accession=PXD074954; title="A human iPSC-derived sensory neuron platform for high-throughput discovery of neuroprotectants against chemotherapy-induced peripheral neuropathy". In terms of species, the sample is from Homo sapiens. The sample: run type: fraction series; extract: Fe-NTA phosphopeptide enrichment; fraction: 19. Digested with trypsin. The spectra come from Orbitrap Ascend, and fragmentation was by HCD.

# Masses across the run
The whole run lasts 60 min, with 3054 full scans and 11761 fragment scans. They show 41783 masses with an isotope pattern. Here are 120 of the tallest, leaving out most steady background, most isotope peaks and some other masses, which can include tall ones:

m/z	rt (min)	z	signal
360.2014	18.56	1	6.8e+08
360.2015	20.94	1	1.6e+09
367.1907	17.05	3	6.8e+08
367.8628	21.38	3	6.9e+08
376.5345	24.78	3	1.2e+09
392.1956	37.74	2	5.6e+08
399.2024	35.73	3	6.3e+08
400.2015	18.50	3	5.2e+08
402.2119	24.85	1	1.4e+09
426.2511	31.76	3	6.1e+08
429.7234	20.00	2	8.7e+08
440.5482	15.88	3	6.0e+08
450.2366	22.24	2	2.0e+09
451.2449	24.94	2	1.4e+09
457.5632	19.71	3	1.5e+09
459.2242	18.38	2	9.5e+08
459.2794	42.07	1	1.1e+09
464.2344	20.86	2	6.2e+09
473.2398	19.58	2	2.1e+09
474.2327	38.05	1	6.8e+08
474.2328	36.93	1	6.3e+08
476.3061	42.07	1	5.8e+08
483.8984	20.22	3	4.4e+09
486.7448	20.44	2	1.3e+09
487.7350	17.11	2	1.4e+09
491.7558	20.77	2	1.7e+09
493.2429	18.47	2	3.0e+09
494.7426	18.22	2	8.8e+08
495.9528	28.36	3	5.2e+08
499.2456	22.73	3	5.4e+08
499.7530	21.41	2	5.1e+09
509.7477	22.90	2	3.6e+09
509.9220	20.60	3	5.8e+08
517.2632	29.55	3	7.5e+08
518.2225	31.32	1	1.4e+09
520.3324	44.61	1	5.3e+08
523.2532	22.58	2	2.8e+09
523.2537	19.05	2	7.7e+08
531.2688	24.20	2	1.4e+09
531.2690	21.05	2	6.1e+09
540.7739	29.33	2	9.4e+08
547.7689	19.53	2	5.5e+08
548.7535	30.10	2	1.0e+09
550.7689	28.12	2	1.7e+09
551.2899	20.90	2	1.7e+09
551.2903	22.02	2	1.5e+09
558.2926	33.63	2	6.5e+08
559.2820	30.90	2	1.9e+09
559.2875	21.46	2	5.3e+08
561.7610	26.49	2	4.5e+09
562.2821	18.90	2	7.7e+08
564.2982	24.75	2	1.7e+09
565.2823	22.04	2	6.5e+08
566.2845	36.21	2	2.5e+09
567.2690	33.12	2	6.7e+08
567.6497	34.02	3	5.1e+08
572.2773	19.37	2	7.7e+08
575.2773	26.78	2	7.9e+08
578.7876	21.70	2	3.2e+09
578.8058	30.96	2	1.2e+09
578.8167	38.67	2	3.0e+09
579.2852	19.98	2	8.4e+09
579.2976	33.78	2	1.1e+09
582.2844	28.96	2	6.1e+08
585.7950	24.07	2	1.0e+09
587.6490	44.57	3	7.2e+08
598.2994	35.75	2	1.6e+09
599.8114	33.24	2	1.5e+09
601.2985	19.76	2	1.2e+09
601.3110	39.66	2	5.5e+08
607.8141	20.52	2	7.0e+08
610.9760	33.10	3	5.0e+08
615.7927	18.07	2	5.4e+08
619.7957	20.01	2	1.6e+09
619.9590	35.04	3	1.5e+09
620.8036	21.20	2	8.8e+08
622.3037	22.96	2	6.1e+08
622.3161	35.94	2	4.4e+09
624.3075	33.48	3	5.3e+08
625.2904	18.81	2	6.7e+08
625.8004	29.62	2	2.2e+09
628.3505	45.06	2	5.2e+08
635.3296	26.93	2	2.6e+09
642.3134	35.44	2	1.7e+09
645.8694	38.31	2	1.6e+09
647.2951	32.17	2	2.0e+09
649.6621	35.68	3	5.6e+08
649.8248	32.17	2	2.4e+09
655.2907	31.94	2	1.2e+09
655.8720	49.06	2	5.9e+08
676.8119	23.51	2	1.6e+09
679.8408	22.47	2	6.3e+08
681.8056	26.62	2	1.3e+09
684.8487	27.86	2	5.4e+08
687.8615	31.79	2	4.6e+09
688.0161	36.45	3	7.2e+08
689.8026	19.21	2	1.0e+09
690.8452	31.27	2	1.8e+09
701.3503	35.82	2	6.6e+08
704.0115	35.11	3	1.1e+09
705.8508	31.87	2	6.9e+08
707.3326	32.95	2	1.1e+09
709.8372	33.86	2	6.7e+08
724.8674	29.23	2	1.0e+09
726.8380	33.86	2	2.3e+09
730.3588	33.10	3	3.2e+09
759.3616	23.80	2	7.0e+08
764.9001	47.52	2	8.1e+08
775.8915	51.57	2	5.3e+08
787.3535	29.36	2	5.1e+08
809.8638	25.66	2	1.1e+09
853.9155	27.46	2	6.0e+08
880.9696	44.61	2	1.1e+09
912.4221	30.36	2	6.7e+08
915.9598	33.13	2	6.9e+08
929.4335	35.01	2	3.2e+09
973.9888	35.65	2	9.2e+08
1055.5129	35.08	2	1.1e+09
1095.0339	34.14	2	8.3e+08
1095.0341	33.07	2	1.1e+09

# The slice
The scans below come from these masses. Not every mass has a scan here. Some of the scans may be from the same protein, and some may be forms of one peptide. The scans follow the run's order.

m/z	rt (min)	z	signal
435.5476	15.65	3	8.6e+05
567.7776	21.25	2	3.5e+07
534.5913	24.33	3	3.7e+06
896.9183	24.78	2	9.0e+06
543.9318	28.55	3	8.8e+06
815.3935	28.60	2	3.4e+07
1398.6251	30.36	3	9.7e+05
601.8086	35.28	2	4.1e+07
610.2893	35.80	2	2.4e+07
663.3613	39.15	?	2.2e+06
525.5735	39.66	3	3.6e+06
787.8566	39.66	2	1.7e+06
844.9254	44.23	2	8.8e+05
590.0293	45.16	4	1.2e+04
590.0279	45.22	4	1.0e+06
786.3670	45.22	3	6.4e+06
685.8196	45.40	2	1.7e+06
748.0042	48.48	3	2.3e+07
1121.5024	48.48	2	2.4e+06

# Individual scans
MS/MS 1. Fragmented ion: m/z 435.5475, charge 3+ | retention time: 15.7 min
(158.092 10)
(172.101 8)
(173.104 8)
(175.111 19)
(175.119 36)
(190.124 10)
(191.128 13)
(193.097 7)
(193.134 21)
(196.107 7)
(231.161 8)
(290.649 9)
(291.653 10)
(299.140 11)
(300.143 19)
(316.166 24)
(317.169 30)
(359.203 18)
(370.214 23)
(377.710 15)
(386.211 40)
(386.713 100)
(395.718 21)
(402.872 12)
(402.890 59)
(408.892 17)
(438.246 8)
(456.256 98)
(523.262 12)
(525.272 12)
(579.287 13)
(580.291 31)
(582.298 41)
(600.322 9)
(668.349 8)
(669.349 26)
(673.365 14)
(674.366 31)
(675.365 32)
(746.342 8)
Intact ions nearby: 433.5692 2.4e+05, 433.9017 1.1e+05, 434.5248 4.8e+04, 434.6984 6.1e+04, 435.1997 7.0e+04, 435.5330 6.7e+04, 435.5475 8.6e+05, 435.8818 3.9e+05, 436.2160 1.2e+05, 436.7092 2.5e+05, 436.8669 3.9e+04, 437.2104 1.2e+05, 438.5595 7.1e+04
Marked peaks: no assignments
Proposed peptide: no peptide assigned

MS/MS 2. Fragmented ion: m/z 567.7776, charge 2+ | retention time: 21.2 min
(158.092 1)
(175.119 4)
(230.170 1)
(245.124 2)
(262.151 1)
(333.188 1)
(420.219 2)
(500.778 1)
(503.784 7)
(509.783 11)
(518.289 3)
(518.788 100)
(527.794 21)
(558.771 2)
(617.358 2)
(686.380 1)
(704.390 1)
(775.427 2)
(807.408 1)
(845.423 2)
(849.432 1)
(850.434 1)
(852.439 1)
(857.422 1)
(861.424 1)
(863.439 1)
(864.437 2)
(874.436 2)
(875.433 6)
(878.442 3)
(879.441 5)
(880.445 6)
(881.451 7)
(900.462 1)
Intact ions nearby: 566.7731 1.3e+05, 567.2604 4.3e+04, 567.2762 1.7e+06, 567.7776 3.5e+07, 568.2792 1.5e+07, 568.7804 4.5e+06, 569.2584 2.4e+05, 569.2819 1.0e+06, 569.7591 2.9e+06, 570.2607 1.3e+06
Marked peaks: 175.119 y1+, 262.151 y2+, 333.188 y3+, 420.219 y4+, 158.092 y1-NH3+, 245.124 y2-NH3+, 518.289 b3-H3PO4+, 617.358 b4-H3PO4+, 704.390 b5-H3PO4+, 775.427 b6-H3PO4+, 518.788 precursor-H3PO4++, 558.771 precursor-H2O++
Proposed peptide: (tmtpro)-GSS(ph)VSASR
Estimated confidence: 0.50
Competing matches: (tmtpro)-GS(ph)SVSASR 0.45
The doubt is over which residue is modified.
Source protein: Dynamin-binding protein (DNMBP, Q6XZF7)

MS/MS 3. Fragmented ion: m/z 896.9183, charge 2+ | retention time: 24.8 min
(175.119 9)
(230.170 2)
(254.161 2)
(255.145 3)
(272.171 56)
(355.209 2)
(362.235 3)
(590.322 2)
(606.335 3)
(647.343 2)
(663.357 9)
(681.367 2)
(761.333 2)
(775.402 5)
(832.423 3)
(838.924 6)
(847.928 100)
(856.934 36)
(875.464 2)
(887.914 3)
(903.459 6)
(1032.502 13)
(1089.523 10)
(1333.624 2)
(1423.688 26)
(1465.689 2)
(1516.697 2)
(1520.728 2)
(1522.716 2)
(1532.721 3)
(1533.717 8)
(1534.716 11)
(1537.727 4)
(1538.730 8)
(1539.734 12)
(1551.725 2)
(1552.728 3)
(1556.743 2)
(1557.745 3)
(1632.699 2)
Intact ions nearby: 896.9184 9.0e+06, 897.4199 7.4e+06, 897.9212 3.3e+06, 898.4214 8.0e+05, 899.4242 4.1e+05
Marked peaks: 175.119 y1+, 272.171 y2+, 761.333 y7+, 362.235 b1+, 590.322 b5+, 647.343 b6+, 775.402 b7+, 832.423 b8+, 903.459 b9+, 1032.502 b10+, 1089.523 b11+, 254.161 y2-H2O+, 255.145 y2-NH3+, 355.209 y3-H3PO4+, 606.335 y6-H3PO4+, 663.357 y7-H3PO4+, 1333.624 y16-H3PO4+, 1423.688 b15-H3PO4+, 1520.728 b16-H3PO4+, 875.464 a9+, 847.928 precursor-H3PO4++, 887.914 precursor-H2O++
Proposed peptide: (tmtpro)-GGGGGGQGAEGPPGT(ph)PR
Estimated confidence: 0.99
Source protein: Rho guanine nucleotide exchange factor 40 (ARHGEF40, Q8TER5)

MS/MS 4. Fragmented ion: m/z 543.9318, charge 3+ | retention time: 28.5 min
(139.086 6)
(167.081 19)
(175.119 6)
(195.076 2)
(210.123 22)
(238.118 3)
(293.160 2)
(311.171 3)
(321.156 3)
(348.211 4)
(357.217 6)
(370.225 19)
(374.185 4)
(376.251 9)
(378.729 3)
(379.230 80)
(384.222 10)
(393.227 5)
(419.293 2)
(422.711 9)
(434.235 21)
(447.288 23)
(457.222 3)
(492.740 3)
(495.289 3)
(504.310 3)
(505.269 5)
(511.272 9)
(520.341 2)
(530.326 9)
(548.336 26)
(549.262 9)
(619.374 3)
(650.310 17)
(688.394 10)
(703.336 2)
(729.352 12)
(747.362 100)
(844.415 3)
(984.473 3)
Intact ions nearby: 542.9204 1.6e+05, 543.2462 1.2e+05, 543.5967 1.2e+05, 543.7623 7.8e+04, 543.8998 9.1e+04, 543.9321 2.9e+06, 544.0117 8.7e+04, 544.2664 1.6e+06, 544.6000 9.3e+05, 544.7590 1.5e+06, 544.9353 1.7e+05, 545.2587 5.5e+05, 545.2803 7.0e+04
Marked peaks: 175.119 y1+, 434.235 y4+, 549.262 y5+, 650.310 y6+, 747.362 y7+, 374.185 y7++, 844.415 y8+, 422.711 y8++, 376.251 b1+, 447.288 b2+, 548.336 b3+, 619.374 b4+, 729.352 y7-H2O+, 457.222 y9-H3PO4++, 984.473 y10-H3PO4+, 492.740 y10-H3PO4++, 530.326 b3-H2O+, 688.394 b5-H3PO4+, 419.293 a2+, 520.341 a3+, 511.272 precursor-H3PO4+++
Proposed peptide: (tmtpro)-AATAS(ph)PPTDGTTR
Estimated confidence: 0.99
Source protein: Microtubule-associated protein 1A (MAP1A, P78559)

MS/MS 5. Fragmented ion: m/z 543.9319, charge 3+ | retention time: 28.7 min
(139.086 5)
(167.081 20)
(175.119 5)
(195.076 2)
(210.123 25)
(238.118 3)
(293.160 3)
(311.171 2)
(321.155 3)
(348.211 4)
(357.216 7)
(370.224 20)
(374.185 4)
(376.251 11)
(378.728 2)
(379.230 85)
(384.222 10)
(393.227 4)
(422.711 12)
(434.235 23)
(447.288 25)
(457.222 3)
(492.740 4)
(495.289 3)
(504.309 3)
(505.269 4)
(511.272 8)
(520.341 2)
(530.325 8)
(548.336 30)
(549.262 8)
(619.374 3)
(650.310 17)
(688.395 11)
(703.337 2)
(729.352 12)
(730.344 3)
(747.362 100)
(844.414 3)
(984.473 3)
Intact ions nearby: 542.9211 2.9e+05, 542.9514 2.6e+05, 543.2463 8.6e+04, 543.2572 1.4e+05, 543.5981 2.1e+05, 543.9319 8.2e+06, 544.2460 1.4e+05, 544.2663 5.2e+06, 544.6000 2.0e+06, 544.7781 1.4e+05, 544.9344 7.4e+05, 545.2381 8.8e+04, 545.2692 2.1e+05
The same precursor as scan 4 and at about the same time. Shared peaks include that scan's y1+, y4+, y5+, y6+, y7+, y7++, y8+ and y8++.
Marked peaks: 175.119 y1+, 434.235 y4+, 549.262 y5+, 650.310 y6+, 747.362 y7+, 374.185 y7++, 844.414 y8+, 422.711 y8++, 376.251 b1+, 447.288 b2+, 548.336 b3+, 619.374 b4+, 729.352 y7-H2O+, 457.222 y9-H3PO4++, 984.473 y10-H3PO4+, 492.740 y10-H3PO4++, 530.325 b3-H2O+, 688.395 b5-H3PO4+, 520.341 a3+, 511.272 precursor-H3PO4+++
Proposed peptide: (tmtpro)-AATAS(ph)PPTDGTTR
Estimated confidence: 0.99
Source protein: Microtubule-associated protein 1A (MAP1A, P78559)

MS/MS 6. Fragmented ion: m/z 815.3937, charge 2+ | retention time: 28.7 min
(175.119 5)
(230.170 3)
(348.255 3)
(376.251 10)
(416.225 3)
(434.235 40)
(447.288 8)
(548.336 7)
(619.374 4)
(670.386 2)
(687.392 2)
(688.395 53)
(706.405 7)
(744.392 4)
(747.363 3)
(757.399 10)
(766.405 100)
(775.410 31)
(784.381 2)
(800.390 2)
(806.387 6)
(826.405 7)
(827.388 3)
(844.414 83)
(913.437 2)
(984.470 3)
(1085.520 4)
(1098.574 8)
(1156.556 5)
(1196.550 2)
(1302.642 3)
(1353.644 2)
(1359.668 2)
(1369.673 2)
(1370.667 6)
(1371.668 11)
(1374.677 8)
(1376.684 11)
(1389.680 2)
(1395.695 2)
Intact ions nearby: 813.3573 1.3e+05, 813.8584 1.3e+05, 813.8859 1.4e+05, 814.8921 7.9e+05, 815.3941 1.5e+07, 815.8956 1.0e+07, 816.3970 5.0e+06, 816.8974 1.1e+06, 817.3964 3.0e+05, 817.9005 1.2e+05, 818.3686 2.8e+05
The same neutral mass as scan 4, in a different charge state and at about the same time. The peaks in common include scan 4's b1+, b2+, b3+, b4+, y1+, y4+, y7+ and y8+.
Marked peaks: 175.119 y1+, 434.235 y4+, 747.363 y7+, 844.414 y8+, 376.251 b1+, 447.288 b2+, 548.336 b3+, 619.374 b4+, 1196.550 b9+, 416.225 y4-H2O+, 826.405 y8-H2O+, 827.388 y8-NH3+, 913.437 y9-H3PO4+, 984.470 y10-H3PO4+, 1085.520 y11-H3PO4+, 1156.556 y12-H3PO4+, 688.395 b5-H3PO4+, 1098.574 b9-H3PO4+, 348.255 a1+, 766.405 precursor-H3PO4++, 806.387 precursor-H2O++
Proposed peptide: (tmtpro)-AATAS(ph)PPTDGTTR
Estimated confidence: 0.99
Source protein: Microtubule-associated protein 1A (MAP1A, P78559)

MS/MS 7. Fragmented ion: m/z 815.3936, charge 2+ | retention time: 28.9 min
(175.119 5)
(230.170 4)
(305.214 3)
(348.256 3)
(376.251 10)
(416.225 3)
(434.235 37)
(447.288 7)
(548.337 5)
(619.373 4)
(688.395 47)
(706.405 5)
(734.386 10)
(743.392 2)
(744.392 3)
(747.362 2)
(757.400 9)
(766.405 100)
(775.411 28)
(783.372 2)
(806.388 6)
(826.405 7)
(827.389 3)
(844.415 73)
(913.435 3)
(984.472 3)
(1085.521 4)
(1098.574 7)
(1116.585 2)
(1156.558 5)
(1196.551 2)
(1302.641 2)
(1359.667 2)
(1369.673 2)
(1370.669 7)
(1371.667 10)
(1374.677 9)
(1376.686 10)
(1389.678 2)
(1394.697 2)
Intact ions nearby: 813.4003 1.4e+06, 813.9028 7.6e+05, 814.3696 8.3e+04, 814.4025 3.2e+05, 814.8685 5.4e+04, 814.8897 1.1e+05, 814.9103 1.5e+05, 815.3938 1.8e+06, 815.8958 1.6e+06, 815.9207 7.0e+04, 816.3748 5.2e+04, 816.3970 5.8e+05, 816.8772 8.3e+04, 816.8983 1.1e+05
Same precursor as scan 6 and at about the same time. Shared peaks include scan 6's b2+, b3+, b4+, b9+, y1+, y4+, y7+ and y8+.
Marked peaks: 175.119 y1+, 434.235 y4+, 747.362 y7+, 844.415 y8+, 376.251 b1+, 447.288 b2+, 548.337 b3+, 619.373 b4+, 1196.551 b9+, 416.225 y4-H2O+, 826.405 y8-H2O+, 827.389 y8-NH3+, 913.435 y9-H3PO4+, 984.472 y10-H3PO4+, 1085.521 y11-H3PO4+, 1156.558 y12-H3PO4+, 688.395 b5-H3PO4+, 1098.574 b9-H3PO4+, 348.256 a1+, 766.405 precursor-H3PO4++, 806.388 precursor-H2O++, 305.214 cleaved tag
Proposed peptide: (tmtpro)-AATAS(ph)PPTDGTTR
Estimated confidence: 0.99
Source protein: Microtubule-associated protein 1A (MAP1A, P78559)

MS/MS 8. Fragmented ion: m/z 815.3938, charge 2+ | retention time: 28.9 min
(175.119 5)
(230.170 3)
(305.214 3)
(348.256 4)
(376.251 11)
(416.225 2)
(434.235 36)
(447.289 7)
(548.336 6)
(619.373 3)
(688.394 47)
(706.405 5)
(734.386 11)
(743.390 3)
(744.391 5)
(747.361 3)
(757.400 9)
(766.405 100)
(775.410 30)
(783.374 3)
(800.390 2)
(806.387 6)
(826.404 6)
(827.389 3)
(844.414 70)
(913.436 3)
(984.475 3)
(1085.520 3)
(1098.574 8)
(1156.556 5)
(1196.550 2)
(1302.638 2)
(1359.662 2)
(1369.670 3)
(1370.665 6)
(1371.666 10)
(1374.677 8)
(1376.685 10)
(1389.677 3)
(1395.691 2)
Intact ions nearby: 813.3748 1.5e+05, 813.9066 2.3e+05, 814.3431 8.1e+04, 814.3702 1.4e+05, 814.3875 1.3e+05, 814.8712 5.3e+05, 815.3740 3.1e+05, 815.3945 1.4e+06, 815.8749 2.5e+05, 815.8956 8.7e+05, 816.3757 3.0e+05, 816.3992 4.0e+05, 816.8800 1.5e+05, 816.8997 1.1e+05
Same precursor as scan 6 and at about the same time. The peaks in common include that scan's b2+, b3+, b4+, b9+, y1+, y4+, y7+ and y8+.
Marked peaks: 175.119 y1+, 434.235 y4+, 747.361 y7+, 844.414 y8+, 376.251 b1+, 447.289 b2+, 548.336 b3+, 619.373 b4+, 1196.550 b9+, 416.225 y4-H2O+, 826.404 y8-H2O+, 827.389 y8-NH3+, 913.436 y9-H3PO4+, 984.475 y10-H3PO4+, 1085.520 y11-H3PO4+, 1156.556 y12-H3PO4+, 688.394 b5-H3PO4+, 1098.574 b9-H3PO4+, 348.256 a1+, 766.405 precursor-H3PO4++, 806.387 precursor-H2O++, 305.214 cleaved tag
Proposed peptide: (tmtpro)-AATAS(ph)PPTDGTTR
Estimated confidence: 0.99
Source protein: Microtubule-associated protein 1A (MAP1A, P78559)

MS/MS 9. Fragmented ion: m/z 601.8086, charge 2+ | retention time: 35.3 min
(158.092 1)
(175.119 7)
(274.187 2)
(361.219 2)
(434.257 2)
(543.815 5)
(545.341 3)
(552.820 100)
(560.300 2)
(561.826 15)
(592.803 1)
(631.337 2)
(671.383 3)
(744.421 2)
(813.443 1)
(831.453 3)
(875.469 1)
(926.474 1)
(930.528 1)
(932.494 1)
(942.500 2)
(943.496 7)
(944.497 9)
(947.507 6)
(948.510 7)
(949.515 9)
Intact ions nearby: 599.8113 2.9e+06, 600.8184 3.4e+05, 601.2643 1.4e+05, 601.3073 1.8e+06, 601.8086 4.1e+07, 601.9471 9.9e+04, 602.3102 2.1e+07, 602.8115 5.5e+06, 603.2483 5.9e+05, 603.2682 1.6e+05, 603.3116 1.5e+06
Marked peaks: 175.119 y1+, 274.187 y2+, 361.219 y3+, 545.341 y5+, 434.257 b1+, 158.092 y1-NH3+, 671.383 y7-H3PO4+, 560.300 b3-H3PO4+, 631.337 b4-H3PO4+, 744.421 b5-H3PO4+, 831.453 b6-H3PO4+, 930.528 b7-H3PO4+, 552.820 precursor-H3PO4++, 592.803 precursor-H2O++
Proposed peptide: (tmtpro)-EGS(ph)ALSVR
Estimated confidence: 0.99
Source protein: ATP-sensitive inward rectifier potassium channel 10 (KCNJ10, P78508)

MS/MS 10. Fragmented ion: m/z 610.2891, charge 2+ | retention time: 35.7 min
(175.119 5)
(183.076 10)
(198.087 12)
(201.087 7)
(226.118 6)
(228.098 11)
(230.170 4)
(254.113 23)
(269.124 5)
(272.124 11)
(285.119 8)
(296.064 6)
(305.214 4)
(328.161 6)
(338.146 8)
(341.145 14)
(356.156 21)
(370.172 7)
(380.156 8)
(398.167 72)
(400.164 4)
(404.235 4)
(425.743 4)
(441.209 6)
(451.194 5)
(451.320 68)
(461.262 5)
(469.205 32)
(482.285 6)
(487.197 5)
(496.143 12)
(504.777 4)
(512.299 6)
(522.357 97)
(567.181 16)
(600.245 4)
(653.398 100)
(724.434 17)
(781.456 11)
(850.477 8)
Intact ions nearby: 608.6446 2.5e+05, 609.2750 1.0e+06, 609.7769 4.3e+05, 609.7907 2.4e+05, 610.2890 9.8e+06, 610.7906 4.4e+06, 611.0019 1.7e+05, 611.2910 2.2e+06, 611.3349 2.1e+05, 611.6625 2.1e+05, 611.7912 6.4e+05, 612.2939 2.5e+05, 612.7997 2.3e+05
Marked peaks: 451.320 y1+, 522.357 y2+, 653.398 y3+, 724.434 y4+, 781.456 y5+, 201.087 b2+, 272.124 b3+, 496.143 b5+, 567.181 b6+, 850.477 y6-H3PO4+, 425.743 y6-H3PO4++, 461.262 y7-H3PO4++, 504.777 y8-H3PO4++, 183.076 b2-H2O+, 254.113 b3-H2O+, 341.145 b4-H3PO4+, 398.167 b5-H3PO4+, 469.205 b6-H3PO4+, 600.245 b7-H3PO4+, 296.064 internal AS(ph)G, 305.214 cleaved tag
Proposed peptide: (ac)-ASAS(ph)GAMAK(tmtpro)
Estimated confidence: 0.99
Source protein: Vesicle-associated membrane protein-associated protein A (VAPA, Q9P0L0)

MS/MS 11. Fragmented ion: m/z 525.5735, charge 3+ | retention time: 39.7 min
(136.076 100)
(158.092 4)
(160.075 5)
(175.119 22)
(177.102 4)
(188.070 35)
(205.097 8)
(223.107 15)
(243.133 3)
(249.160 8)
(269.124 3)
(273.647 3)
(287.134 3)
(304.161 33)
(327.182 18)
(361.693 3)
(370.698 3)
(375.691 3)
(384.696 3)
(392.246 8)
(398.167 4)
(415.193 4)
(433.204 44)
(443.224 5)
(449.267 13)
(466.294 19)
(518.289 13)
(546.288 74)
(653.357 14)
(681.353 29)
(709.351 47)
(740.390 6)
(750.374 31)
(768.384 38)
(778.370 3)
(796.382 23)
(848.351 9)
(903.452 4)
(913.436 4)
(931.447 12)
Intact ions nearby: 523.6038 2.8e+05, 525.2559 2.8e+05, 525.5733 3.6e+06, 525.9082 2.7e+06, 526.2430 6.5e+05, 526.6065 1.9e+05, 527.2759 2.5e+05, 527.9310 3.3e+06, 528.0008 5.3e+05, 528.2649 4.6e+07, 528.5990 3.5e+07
Marked peaks: 175.119 y1+, 304.161 y2+, 433.204 y3+, 546.288 y4+, 273.647 y4++, 709.351 y5+, 796.382 y6+, 392.246 b1+, 449.267 b2+, 158.092 y1-NH3+, 287.134 y2-NH3+, 415.193 y3-H2O+, 778.370 y6-H2O+, 518.289 b3-H3PO4+, 681.353 b4-H3PO4+, 768.384 b5-H3PO4+, 848.351 b5-H2O+, 931.447 b6-H3PO4+, 243.133 internal LE, 136.076 imm. Y
Proposed peptide: (tmtpro)-SGS(ph)YSYLEER
Estimated confidence: 0.99
Source protein: Protein phosphatase 1 regulatory subunit 12A (PPP1R12A, O14974)

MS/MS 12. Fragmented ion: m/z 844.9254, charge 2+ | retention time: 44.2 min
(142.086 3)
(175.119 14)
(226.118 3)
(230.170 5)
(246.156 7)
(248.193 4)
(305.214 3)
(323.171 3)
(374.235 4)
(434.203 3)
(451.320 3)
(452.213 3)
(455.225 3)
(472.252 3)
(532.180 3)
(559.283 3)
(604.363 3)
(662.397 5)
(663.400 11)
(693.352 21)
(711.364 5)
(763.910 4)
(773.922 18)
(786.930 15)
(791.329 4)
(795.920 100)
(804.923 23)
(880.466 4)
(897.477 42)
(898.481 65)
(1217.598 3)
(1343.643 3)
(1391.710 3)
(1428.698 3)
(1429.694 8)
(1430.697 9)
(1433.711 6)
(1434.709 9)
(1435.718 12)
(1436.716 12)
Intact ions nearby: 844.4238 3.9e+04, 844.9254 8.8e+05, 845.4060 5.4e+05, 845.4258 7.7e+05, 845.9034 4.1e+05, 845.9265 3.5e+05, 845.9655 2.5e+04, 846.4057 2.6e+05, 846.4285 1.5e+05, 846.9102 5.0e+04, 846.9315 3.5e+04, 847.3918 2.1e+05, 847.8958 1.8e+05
Marked peaks: 175.119 y1+, 604.363 b3+, 305.214 cleaved tag
Proposed peptide: (tmtpro)-GLEVT(ph)STEVVDR
Estimated confidence: 0.30
Competing matches: (tmtpro)-GLEVTS(ph)TEVVDR 0.20; (tmtpro)-GLEVTST(ph)EVVDR 0.10
The doubt is over which residue is modified.
Source protein: Rho guanine nucleotide exchange factor 40 (ARHGEF40, Q8TER5), if the peptide is right

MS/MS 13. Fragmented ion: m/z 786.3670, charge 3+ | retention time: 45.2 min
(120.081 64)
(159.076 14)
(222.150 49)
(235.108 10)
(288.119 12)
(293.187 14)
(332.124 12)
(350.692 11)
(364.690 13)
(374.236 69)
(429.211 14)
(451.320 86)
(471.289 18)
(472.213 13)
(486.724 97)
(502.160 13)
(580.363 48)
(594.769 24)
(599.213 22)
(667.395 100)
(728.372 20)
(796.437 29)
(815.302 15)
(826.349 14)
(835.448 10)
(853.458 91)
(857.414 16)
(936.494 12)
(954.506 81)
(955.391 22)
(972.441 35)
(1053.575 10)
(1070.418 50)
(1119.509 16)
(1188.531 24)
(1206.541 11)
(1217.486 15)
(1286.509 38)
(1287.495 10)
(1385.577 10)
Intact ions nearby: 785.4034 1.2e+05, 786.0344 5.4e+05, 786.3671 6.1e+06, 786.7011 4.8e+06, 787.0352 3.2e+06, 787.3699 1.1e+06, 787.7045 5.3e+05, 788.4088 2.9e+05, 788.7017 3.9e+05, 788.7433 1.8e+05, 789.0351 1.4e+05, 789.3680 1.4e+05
Marked peaks: 451.320 y1+, 580.363 y2+, 667.395 y3+, 796.437 y4+, 853.458 y5+, 954.506 y6+, 1053.575 y7+, 472.213 b1+, 826.349 b4+, 955.391 b5+, 1070.418 b6+, 1217.486 b7+, 835.448 y5-H2O+, 936.494 y6-H2O+, 471.289 b2-H3PO4+, 728.372 b4-H3PO4+, 857.414 b5-H3PO4+, 972.441 b6-H3PO4+, 1119.509 b7-H3PO4+, 1206.541 b8-H3PO4+, 1286.509 b8-H2O+, 1385.577 b9-H2O+, 159.076 internal TG, 235.108 internal FS, 288.119 internal TGE, 502.160 internal PC(cam)ED, 599.213 internal PPC(cam)ED, 120.081 imm. F
Proposed peptide: (tmtpro)-S(ph)PPC(cam)EDFSVTGESEK(tmtpro)
Estimated confidence: 0.99
Source protein: Microtubule-associated protein 1A (MAP1A, P78559)

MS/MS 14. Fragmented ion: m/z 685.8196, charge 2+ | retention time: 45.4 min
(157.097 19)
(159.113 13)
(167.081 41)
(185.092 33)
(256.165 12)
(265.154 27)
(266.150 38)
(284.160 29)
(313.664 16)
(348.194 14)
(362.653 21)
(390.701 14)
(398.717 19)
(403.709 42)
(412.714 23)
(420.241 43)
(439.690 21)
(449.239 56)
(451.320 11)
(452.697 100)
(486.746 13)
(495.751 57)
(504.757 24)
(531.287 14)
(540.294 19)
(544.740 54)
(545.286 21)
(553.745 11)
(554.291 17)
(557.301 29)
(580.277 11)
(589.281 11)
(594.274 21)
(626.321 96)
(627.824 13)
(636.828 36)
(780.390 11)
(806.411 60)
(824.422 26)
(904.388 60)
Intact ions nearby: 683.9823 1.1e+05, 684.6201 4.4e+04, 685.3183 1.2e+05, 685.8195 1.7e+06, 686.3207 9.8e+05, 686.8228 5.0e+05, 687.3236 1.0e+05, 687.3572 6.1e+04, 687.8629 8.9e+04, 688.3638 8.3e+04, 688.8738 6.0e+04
Marked peaks: 265.154 y2+, 449.239 y4+, 420.241 b1+, 557.301 b2+, 553.745 b7++, 626.321 b3-H3PO4+, 824.422 b5-H3PO4+, 904.388 b5-H2O+, 412.714 b5-H3PO4++, 452.697 b5-H2O++, 504.757 b7-H3PO4++, 544.740 b7-H2O++, 554.291 b8-H3PO4++, 594.274 b8-H2O++, 636.828 precursor-H3PO4++, 157.097 internal PS-CO, 167.081 internal PS-H2O, 185.092 internal PS, 266.150 internal PSV-H2O, 284.160 internal PSV
Proposed peptide: (tmtpro)-DHS(ph)PTPSVF
Estimated confidence: 0.99
Source protein: Pre-mRNA 3'-end-processing factor FIP1 (FIP1L1, Q6UN15)

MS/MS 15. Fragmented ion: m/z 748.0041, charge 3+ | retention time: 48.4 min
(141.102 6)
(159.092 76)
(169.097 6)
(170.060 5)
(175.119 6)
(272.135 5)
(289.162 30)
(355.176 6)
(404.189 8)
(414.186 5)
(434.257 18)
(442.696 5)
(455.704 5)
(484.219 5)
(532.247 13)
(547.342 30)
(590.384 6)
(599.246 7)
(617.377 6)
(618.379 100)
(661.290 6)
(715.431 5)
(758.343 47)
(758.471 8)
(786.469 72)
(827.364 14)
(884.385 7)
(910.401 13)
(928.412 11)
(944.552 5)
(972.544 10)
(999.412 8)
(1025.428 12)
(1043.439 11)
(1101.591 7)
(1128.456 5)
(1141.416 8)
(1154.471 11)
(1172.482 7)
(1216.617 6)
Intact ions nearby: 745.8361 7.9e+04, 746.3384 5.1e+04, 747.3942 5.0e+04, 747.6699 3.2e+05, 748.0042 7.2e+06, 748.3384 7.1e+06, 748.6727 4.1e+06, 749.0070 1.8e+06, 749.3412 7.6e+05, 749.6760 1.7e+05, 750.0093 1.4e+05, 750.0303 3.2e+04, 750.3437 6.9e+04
Marked peaks: 175.119 y1+, 289.162 y2+, 404.189 y3+, 532.247 y4+, 661.290 y5+, 758.343 y6+, 1141.416 y9+, 434.257 b1+, 547.342 b2+, 618.379 b3+, 715.431 b4+, 786.469 b5+, 972.544 b6+, 1101.591 b7+, 1216.617 b8+, 272.135 y2-NH3+, 827.364 y7-H3PO4+, 414.186 y7-H3PO4++, 928.412 y8-H3PO4+, 1043.439 y9-H3PO4+, 1172.482 y10-H3PO4+, 590.384 a3+, 758.471 a5+, 944.552 a6+, 141.102 internal AP-CO, 169.097 internal AP, 355.176 internal PAW, 484.219 internal PAWE, 599.246 internal PAWED, 159.092 imm. W
Proposed peptide: (tmtpro)-ELAPAWEDTS(ph)PEQDNR
Estimated confidence: 0.99
Source protein: Microtubule-associated protein 1A (MAP1A, P78559)

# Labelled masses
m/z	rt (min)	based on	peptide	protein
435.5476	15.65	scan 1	not assigned	-
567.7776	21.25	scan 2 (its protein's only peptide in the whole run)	(tmtpro)-GSS(ph)VSASR (site uncertain)	DNMBP (rests on one peptide)
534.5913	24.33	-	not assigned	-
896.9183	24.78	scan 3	(tmtpro)-GGGGGGQGAEGPPGT(ph)PR	ARHGEF40
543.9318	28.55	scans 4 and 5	(tmtpro)-AATAS(ph)PPTDGTTR	MAP1A
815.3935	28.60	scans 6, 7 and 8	(tmtpro)-AATAS(ph)PPTDGTTR	MAP1A
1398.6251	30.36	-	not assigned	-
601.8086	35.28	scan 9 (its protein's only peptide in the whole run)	(tmtpro)-EGS(ph)ALSVR	KCNJ10 (rests on one peptide)
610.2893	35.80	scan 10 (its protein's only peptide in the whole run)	(ac)-ASAS(ph)GAMAK(tmtpro)	VAPA (rests on one peptide)
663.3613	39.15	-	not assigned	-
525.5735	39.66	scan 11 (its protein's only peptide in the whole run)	(tmtpro)-SGS(ph)YSYLEER	PPP1R12A (rests on one peptide)
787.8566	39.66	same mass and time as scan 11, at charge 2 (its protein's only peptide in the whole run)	(tmtpro)-SGS(ph)YSYLEER	PPP1R12A (rests on one peptide)
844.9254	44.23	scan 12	(tmtpro)-GLEVT(ph)STEVVDR (only a guess)	ARHGEF40, if the peptide is right
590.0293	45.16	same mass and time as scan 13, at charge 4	(tmtpro)-S(ph)PPC(cam)EDFSVTGESEK(tmtpro)	MAP1A
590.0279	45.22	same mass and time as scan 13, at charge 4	(tmtpro)-S(ph)PPC(cam)EDFSVTGESEK(tmtpro)	MAP1A
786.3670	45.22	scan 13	(tmtpro)-S(ph)PPC(cam)EDFSVTGESEK(tmtpro)	MAP1A
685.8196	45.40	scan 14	(tmtpro)-DHS(ph)PTPSVF	FIP1L1
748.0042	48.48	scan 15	(tmtpro)-ELAPAWEDTS(ph)PEQDNR	MAP1A
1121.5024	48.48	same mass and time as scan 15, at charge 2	(tmtpro)-ELAPAWEDTS(ph)PEQDNR	MAP1A

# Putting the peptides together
- Scans 4, 5, 6, 7, 8, 13 and 15: 3 peptides of Microtubule-associated protein 1A (MAP1A, P78559). These scans cover residues 909-923, 1260-1272 and 1666-1681 of its 2803 residues.